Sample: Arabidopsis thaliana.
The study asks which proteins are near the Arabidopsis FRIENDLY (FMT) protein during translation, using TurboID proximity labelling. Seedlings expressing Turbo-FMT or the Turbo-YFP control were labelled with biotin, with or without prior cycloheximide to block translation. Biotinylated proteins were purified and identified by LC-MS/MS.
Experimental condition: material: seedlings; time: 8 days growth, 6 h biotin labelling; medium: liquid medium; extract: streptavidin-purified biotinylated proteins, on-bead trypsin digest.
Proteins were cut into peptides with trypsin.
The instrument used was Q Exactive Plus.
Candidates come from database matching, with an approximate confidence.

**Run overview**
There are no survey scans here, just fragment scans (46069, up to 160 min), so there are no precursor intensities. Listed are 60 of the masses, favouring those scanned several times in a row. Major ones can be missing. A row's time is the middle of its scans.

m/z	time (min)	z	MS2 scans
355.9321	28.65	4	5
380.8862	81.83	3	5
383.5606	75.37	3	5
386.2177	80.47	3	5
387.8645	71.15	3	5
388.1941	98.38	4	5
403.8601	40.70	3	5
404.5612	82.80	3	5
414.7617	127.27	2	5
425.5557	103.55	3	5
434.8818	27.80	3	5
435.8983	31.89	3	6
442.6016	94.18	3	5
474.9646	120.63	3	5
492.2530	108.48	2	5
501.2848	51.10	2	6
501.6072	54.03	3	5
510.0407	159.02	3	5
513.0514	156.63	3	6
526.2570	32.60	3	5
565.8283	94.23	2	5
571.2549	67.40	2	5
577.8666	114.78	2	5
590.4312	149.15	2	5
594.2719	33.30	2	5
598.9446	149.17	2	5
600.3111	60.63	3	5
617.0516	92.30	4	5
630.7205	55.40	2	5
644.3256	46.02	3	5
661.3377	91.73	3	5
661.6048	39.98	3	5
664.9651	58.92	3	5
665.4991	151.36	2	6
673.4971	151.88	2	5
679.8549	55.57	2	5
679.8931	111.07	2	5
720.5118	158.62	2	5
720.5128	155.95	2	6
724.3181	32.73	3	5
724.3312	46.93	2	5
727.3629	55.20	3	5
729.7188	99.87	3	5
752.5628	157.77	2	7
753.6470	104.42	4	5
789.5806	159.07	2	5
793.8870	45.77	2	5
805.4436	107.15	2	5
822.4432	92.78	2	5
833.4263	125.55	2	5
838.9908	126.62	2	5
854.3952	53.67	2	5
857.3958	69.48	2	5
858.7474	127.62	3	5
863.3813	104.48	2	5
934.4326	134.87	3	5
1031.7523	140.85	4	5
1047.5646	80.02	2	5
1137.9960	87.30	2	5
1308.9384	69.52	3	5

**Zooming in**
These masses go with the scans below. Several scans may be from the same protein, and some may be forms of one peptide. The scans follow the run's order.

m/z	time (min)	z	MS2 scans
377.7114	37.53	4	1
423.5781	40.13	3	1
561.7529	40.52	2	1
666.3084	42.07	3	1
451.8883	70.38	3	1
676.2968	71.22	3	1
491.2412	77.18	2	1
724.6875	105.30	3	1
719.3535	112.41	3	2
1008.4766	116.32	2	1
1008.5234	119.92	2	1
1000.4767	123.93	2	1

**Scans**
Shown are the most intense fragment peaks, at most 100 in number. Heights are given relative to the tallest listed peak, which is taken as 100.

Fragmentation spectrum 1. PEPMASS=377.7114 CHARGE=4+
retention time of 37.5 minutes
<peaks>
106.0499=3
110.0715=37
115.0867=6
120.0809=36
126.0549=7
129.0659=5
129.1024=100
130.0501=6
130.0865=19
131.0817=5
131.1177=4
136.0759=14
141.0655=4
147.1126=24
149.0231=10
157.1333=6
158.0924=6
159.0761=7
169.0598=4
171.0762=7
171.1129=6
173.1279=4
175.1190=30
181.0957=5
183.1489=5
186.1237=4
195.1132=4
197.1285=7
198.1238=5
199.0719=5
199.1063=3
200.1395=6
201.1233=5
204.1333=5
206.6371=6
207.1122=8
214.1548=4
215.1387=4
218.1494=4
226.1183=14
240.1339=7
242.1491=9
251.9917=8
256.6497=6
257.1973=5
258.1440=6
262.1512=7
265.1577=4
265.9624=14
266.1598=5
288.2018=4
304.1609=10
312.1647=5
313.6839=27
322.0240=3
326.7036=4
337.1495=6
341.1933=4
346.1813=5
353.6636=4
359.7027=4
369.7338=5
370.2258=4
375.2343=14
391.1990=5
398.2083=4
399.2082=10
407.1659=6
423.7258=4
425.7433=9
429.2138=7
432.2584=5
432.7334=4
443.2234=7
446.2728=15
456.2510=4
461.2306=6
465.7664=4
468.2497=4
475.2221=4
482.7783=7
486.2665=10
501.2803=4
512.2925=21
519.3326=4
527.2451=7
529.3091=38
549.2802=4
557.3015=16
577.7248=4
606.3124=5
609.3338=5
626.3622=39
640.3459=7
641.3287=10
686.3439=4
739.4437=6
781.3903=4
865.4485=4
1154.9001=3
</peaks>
Potential peptides:
- QSAKEPQLPPKER	99%
Peak identities: {"y5": 626.36, "y4": 529.31, "y1": 175.12, "y5^2+": 313.68, "y2": 304.16, "b6": 641.33, "y7-NH3^2+": 425.74, "b5-NH3": 527.25, "y8^2+": 482.78, "y6": 739.44, "y1-NH3": 158.09, "y3": 432.26, "b6-H2O^2+": 312.16, "y5-NH3": 609.33, "b2-NH3": 199.07, "y6^2+": 370.23, "y4^2+": 265.16, "b8-H2O^2+": 432.73, "b8-NH3": 865.45, "b4-NH3": 398.21}

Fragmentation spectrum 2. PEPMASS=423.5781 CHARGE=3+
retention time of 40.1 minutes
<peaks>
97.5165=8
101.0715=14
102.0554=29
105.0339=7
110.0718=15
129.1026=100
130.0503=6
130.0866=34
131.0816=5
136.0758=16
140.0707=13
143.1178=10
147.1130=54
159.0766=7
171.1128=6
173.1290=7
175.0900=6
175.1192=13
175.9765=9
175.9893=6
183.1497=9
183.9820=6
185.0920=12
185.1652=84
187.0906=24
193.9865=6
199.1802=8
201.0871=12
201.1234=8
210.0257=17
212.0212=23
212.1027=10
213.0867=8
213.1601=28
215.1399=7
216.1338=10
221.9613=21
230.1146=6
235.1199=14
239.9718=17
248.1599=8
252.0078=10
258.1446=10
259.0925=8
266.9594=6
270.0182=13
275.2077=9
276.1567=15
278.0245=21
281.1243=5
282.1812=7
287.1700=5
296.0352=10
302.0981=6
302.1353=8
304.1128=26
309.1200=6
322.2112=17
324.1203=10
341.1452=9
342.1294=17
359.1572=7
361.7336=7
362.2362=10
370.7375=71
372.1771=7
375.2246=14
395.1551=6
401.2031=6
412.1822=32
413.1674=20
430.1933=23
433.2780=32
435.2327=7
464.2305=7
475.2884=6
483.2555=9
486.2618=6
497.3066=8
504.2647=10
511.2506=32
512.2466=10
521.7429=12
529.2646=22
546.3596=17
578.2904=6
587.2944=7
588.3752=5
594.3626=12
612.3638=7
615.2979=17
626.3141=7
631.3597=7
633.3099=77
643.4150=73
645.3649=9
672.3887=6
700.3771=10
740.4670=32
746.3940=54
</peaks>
Potential peptides:
- QTEAVPPIASKK	99%
Peak identities: {"y1-H2O": 129.10, "y6": 643.42, "y7^2+": 370.74, "y1": 147.11, "y1-NH3": 130.09, "y4": 433.28, "y7": 740.47, "b4-H2O": 412.18, "b5-H2O": 511.25, "E immonium": 102.06, "b4": 430.19, "b5": 529.26, "b4-NH3": 413.17, "y6^2+": 322.21, "y5": 546.36, "b3-NH3": 342.13, "a1": 101.07, "internal PPIASK": 594.36, "y3": 362.24, "b2-H2O": 212.10, "y2": 275.21, "b3-H2O": 341.15, "internal TEA": 302.14, "b2-NH3": 213.09, "internal PIASK": 497.31, "b6": 626.31, "y7-H2O^2+": 361.73, "b3": 359.16, "internal PIA": 282.18, "b2": 230.11, "internal TEAV": 401.20, "internal ASK": 287.17}

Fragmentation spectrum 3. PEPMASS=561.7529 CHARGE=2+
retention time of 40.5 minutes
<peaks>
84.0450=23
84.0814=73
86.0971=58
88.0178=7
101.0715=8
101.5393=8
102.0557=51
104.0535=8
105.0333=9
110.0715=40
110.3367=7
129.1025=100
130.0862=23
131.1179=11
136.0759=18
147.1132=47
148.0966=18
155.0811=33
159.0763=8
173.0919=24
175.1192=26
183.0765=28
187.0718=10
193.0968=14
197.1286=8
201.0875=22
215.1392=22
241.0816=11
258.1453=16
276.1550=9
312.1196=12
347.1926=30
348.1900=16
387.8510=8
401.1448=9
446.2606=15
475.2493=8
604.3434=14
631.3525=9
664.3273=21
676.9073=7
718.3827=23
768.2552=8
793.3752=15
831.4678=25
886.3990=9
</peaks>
Potential peptides:
- EAEESMVAEK	99%
Peak identities: {"y1-H2O": 129.10, "K-NH3 immonium": 84.08, "a1": 102.06, "y1": 147.11, "y3": 347.19, "b2-H2O": 183.08, "a2": 173.09, "y1-NH3": 130.09, "E-H2O immonium": 84.05, "b2": 201.09, "y6": 664.33, "y2-H2O": 258.15, "y7": 793.38, "y4": 446.26, "b3-H2O": 312.12, "y2": 276.16, "M immonium": 104.05}

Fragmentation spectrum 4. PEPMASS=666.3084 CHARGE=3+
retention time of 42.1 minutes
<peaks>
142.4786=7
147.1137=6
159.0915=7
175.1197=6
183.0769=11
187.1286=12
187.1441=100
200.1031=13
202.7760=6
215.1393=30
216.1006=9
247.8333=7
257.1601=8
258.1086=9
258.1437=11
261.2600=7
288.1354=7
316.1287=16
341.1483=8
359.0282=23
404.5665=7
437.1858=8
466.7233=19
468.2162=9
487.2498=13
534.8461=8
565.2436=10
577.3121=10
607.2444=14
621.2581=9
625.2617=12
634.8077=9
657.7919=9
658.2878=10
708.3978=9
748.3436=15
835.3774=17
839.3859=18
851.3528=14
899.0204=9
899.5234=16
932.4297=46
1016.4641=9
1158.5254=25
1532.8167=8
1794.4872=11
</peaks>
Potential peptides:
- TLETEHQPEPSSSSPDQK	90%
Peak identities: {"a2": 187.14, "y9": 932.43, "b2": 215.14, "y11": 1158.53, "y9^2+": 466.72, "b7": 839.39, "y8": 835.38, "y7": 748.34, "y4": 487.25, "y2-NH3": 258.14, "y2-H2O": 257.16, "y1": 147.11}

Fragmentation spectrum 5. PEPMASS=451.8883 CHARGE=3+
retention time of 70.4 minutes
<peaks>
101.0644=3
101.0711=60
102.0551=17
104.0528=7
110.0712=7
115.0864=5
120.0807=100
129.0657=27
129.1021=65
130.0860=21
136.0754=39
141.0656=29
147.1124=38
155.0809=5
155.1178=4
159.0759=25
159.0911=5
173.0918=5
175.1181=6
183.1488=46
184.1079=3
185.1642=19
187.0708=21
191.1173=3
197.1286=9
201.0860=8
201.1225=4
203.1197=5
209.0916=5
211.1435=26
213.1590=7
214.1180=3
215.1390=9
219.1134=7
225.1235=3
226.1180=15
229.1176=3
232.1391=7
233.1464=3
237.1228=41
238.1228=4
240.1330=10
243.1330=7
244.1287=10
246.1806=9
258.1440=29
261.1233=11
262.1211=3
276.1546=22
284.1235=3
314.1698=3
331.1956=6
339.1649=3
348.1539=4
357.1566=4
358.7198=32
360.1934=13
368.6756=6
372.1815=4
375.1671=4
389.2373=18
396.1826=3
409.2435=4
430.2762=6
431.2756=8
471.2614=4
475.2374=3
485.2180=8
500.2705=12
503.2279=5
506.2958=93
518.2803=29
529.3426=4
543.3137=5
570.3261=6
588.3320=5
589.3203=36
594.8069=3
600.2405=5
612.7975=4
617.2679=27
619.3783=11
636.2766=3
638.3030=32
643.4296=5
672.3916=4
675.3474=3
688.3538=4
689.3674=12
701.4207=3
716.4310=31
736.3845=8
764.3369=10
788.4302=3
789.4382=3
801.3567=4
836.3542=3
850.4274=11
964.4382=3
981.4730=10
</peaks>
Potential peptides:
- GADKMNFAEIEK via the M+1 peak	99%
Peak identities: {"F immonium": 120.08, "y1-H2O": 129.10, "a2": 101.07, "y1": 147.11, "y5": 589.32, "y4": 518.28, "y2-H2O": 258.14, "b6": 617.27, "b2": 129.07, "y2": 276.15, "y1-NH3": 130.09, "y3": 389.24, "E immonium": 102.06, "y4-H2O": 500.27, "y7": 850.43, "b7": 764.34, "y8": 981.47, "b5-H2O": 485.22, "y6": 736.38, "M immonium": 104.05, "b5": 503.23, "b6-NH3": 600.24, "b4": 372.18, "internal DKM": 375.17, "internal FAE": 348.15, "y10^2+": 612.80, "internal AEI": 314.17}

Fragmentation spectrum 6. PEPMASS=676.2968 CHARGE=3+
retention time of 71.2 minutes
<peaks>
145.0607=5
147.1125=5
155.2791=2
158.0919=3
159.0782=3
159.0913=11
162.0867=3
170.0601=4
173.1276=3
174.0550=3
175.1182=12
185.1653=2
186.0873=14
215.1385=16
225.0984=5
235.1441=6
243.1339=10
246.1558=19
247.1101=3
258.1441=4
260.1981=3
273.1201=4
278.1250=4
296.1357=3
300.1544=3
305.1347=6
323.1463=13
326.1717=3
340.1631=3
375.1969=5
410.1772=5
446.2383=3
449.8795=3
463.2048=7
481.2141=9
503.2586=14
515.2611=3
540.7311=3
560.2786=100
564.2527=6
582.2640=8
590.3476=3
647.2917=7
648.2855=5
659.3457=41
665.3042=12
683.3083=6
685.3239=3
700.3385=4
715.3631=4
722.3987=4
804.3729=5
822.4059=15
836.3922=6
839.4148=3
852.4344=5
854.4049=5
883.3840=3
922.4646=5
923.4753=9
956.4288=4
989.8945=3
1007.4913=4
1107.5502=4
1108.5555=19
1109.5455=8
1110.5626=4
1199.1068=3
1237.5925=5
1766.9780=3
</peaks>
Potential peptides: none found

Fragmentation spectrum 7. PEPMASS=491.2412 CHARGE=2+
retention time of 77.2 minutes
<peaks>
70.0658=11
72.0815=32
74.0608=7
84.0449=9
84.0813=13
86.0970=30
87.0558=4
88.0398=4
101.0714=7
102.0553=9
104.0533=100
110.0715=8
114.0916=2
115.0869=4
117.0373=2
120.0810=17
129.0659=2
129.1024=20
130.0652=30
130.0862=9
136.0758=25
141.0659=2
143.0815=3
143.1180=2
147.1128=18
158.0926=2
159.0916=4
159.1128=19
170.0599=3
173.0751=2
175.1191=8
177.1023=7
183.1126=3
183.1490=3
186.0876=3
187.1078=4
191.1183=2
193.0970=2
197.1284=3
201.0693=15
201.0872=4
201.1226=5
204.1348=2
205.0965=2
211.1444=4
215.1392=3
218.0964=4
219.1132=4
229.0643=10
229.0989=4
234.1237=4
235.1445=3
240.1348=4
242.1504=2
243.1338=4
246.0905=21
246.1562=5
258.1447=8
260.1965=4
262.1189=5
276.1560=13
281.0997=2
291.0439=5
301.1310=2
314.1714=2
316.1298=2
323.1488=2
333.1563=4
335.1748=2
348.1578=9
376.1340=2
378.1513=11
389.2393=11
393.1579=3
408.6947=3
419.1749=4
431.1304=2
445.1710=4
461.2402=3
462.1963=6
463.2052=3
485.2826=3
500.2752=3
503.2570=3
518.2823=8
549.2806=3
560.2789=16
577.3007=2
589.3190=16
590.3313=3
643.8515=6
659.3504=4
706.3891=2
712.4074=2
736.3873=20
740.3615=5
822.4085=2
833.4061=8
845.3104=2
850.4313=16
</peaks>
Potential peptides:
- MNFAEIEK	99%
Peak identities: {"M immonium": 104.05, "L/I immonium": 86.10, "b2": 246.09, "y6": 736.39, "y1-H2O": 129.10, "y1": 147.11, "F immonium": 120.08, "y5": 589.32, "y7": 850.43, "y2": 276.16, "K-NH3 immonium": 84.08, "y3": 389.24, "b2-NH3": 229.06, "internal FAE": 348.16, "y1-NH3": 130.09, "E immonium": 102.06, "E-H2O immonium": 84.04, "y2-H2O": 258.14, "y7-NH3": 833.41, "y4": 518.28, "internal NFAE": 462.20, "internal NF": 262.12, "internal AE": 201.09, "internal NF-CO": 234.12, "internal EI": 243.13, "a2": 218.10, "N immonium": 87.06, "internal FA": 219.11, "internal NFA": 333.16, "internal EI-CO": 215.14, "y4-H2O": 500.28, "b3": 393.16, "internal FAEI": 461.24, "internal AEI": 314.17, "b3-NH3": 376.13, "internal FA-CO": 191.12}

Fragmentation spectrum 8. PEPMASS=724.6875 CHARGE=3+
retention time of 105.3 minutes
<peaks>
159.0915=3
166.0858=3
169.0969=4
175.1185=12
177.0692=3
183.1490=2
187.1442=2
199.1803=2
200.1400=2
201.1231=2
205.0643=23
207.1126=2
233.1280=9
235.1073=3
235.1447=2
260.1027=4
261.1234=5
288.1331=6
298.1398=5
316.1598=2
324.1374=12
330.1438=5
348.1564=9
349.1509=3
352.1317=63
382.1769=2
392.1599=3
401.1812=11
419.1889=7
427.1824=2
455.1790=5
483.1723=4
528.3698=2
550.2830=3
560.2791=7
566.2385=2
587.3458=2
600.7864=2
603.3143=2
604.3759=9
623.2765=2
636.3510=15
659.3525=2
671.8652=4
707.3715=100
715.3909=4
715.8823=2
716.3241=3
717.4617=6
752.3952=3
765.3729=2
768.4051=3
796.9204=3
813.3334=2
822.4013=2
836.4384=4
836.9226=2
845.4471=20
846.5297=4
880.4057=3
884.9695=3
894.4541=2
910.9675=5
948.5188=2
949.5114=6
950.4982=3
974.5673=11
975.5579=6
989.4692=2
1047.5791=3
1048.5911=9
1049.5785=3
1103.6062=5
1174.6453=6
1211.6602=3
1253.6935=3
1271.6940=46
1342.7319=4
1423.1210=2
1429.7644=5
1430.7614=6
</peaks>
Potential peptides:
- M(ox)GFMPYSAPAEEGAISTLKR	99%
Peak identities: {"b3": 352.13, "y12": 1271.69, "b2": 205.06, "y16^2+": 845.45, "y12^2+": 636.35, "a3": 324.14, "y1": 175.12, "y9": 974.57, "internal PYS": 348.16, "internal PY-CO": 233.13, "y5": 604.38, "b3-CH4SO": 288.13, "y14 M+1": 1430.76, "y11": 1174.65, "y6": 717.46, "y14": 1429.76, "y17^2+": 910.97, "y10": 1103.61, "internal PAE": 298.14, "internal PYS-H2O": 330.14, "a4": 455.18, "internal PY": 261.12, "internal AP": 169.10, "y14^2+": 715.39, "y13": 1342.73, "y16-H2O^2+": 836.44, "b4": 483.17, "y13^2+": 671.87, "y15^2+": 796.92, "y12-H2O": 1253.69, "a2": 177.07, "internal IS": 201.12, "y5-NH3": 587.35, "y16-NH3^2+": 836.92, "internal PAEE": 427.18, "y3-NH3^2+": 200.14}

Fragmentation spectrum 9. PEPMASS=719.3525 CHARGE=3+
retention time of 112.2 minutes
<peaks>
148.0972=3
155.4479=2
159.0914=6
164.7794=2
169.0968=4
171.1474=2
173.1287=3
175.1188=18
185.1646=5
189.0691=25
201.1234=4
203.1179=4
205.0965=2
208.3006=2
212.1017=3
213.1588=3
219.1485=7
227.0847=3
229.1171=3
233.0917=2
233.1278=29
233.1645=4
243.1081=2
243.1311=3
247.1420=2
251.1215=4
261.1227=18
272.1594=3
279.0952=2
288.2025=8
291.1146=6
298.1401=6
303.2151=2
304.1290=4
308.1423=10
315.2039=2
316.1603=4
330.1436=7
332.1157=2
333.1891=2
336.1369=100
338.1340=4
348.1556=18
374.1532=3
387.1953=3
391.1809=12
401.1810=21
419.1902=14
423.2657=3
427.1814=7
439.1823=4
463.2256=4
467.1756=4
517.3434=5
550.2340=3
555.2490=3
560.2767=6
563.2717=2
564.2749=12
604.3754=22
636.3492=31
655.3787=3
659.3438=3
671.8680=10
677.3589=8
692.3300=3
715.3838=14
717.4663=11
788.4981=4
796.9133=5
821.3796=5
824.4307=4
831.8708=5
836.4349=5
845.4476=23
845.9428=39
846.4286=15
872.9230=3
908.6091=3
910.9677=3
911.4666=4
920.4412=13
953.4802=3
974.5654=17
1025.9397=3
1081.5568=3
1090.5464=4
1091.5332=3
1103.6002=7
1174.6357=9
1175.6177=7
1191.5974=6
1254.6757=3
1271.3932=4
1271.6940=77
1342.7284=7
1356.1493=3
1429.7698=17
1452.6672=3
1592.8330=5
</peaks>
Against scan 8, this peptide measures about 16.01 Da lighter. The peaks in common include scan 8's y12^2+, y13, y13^2+, y14, y14^2+, y15^2+, y16^2+ and y17^2+. Shifted by that mass: scan 8's b4 to 467.18.
Potential peptides:
- MGFMPYSAPAEEGAISTLKR	99%
Peak identities: {"b3": 336.14, "y12": 1271.69, "y16^2+ M+1": 845.94, "y12^2+": 636.35, "internal PY-CO": 233.13, "b2": 189.07, "y16^2+": 845.45, "y5": 604.38, "internal PYS": 348.16, "internal PY": 261.12, "y1": 175.12, "y14": 1429.77, "y9": 974.57, "y14^2+": 715.38, "internal PYSA": 419.19, "y6": 717.47, "y13^2+": 671.87, "a3": 308.14, "y11": 1174.64, "y10": 1103.60, "internal PAEE": 427.18, "internal PYS-H2O": 330.14, "y13": 1342.73, "internal PAE": 298.14, "y16-H2O^2+": 836.43, "y15": 1592.83, "y4": 517.34, "y15^2+": 796.91, "internal IS": 201.12, "internal AP": 169.10, "y7": 788.50, "y17^2+ M+1": 911.47, "a4": 439.18, "b4": 467.18, "y12-NH3": 1254.68, "y17^2+": 910.97, "y8^2+": 423.27, "internal IS-CO": 173.13, "internal AIS": 272.16, "internal GF": 205.10, "y2": 303.22}

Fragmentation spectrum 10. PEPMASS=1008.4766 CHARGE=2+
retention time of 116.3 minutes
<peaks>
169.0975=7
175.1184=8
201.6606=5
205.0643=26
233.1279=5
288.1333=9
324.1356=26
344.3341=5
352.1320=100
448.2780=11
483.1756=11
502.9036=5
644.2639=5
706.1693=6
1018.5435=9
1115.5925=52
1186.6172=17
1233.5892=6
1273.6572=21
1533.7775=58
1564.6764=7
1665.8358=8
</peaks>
Against scan 8, the neutral mass is about 156.10 Da lighter. The peaks in common include that scan's b2, b3 and b4. Shifted by that mass: that scan's y5 to 448.28 (y4 here), y11 to 1018.54 (y10 here), y12 to 1115.59 (y11 here), y13 to 1186.62 (y12 here), y14 to 1273.66 (y13 here).
Potential peptides:
- M(ox)GFMPYSAPAEEGAISTLK	90%
Peak identities: {"b3": 352.13, "y15": 1533.78, "y11": 1115.59, "a3": 324.14, "b2": 205.06, "y13": 1273.66, "y12": 1186.62, "b4": 483.18, "y4": 448.28, "b3-CH4SO": 288.13, "y10": 1018.54, "internal AP": 169.10}

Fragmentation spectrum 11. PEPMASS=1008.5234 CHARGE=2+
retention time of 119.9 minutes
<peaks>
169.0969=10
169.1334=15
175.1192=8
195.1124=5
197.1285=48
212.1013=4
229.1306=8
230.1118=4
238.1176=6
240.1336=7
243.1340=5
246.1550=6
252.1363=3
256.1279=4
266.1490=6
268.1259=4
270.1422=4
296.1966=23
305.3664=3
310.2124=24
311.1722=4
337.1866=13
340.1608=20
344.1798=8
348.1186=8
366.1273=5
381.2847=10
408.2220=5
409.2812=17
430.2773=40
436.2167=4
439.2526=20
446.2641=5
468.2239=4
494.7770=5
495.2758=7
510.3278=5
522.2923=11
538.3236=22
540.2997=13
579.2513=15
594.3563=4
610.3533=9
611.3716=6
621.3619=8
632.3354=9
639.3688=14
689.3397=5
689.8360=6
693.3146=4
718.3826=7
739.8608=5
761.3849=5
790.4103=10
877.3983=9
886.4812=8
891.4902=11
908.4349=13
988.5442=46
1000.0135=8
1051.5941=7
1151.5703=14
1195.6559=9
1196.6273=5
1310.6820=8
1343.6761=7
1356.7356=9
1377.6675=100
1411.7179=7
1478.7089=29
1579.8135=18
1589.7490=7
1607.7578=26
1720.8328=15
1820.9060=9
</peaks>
Potential peptides:
- VPVLETPEGSVFESN(deam)AIAR	90%
Peak identities: {"y13": 1377.67, "b2": 197.13, "y4": 430.28, "y14": 1478.71, "y15": 1607.76, "internal PVL": 310.21, "b3": 296.20, "b5": 538.32, "internal PVLE": 439.25, "b4": 409.28, "y16": 1720.83, "a2": 169.13, "b6": 639.37, "y11": 1151.57, "internal PVLET": 540.30, "a4": 381.28, "y6": 632.34, "b6-H2O": 621.36, "p-NH3^2+": 1000.01, "y2-NH3": 229.13, "internal LET": 344.18, "y1": 175.12, "y15-H2O": 1589.75, "y13^2+ M+1": 689.84, "y2": 246.16, "a5": 510.33, "y14^2+": 739.86, "internal LE": 243.13, "y7": 761.38, "y13^2+": 689.34}

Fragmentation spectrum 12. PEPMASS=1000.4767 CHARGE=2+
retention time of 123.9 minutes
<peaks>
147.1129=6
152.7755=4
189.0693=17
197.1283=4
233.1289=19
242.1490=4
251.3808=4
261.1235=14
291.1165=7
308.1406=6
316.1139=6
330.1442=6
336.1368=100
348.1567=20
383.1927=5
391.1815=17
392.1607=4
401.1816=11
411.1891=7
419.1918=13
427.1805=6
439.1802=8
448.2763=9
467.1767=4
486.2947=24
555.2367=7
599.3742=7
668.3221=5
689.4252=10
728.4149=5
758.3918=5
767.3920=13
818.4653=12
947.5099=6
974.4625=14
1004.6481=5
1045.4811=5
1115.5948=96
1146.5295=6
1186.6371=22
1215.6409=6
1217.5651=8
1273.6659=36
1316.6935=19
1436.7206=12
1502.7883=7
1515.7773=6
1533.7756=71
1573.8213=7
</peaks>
Relative to scan 10, this peptide measures about 16.00 Da lighter. Shared peaks include scan 10's y4, y11, y12, y13 and y15. Moved by the same mass: scan 10's b2 to 189.07, b3 to 336.14, b4 to 467.18.
Potential peptides:
- MGFMPYSAPAEEGAISTLK	99%
Peak identities: {"b3": 336.14, "y11": 1115.59, "y15": 1533.78, "y13": 1273.67, "y12": 1186.64, "internal PYS": 348.16, "internal PY-CO": 233.13, "b2": 189.07, "internal PY": 261.12, "internal PYSA": 419.19, "y15^2+": 767.39, "y8": 818.47, "y14": 1436.72, "y7": 689.43, "y4": 448.28, "a4": 439.18, "internal PYS-H2O": 330.14, "y9": 947.51, "internal EEG": 316.11, "y1": 147.11, "y15-H2O": 1515.78, "internal PAEE": 427.18, "a3": 308.14, "y15-H2O^2+": 758.39, "internal MPY": 392.16, "internal GAI": 242.15, "b4": 467.18}

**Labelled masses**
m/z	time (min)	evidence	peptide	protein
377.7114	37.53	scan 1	QSAKEPQLPPKER	At4g26910
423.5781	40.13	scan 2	QTEAVPPIASKK	At1g09640
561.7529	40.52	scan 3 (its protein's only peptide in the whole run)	EAEESMVAEK	F14P3.15 (rests on one peptide)
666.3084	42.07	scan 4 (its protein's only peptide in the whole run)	TLETEHQPEPSSSSPDQK	At5g13200 (rests on one peptide)
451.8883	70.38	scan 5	GADKMNFAEIEK via the M+1 peak	At4g26910
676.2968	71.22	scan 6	unlabelled	-
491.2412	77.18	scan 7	MNFAEIEK	At4g26910
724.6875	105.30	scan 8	M(ox)GFMPYSAPAEEGAISTLKR	At1g09640
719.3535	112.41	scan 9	MGFMPYSAPAEEGAISTLKR	At1g09640
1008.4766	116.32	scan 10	M(ox)GFMPYSAPAEEGAISTLK	At1g09640
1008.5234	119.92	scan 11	VPVLETPEGSVFESN(deam)AIAR	At1g09640
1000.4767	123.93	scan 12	MGFMPYSAPAEEGAISTLK	At1g09640

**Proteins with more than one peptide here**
- Scans 1, 5 and 7: 3 peptides of Dihydrolipoyllysine-residue succinyltransferase component of 2-oxoglutarate dehydrogenase complex 2, mitochondrial (At4g26910, Q8H107). These scans cover residues 222-234 and 345-356 of its 464 residues.
- Scans 2, 8, 9, 10, 11 and 12: 4 peptides of Probable elongation factor 1-gamma 1 (At1g09640, O04487). These scans cover residues 54-72, 117-136 and 208-219 of its 414 residues.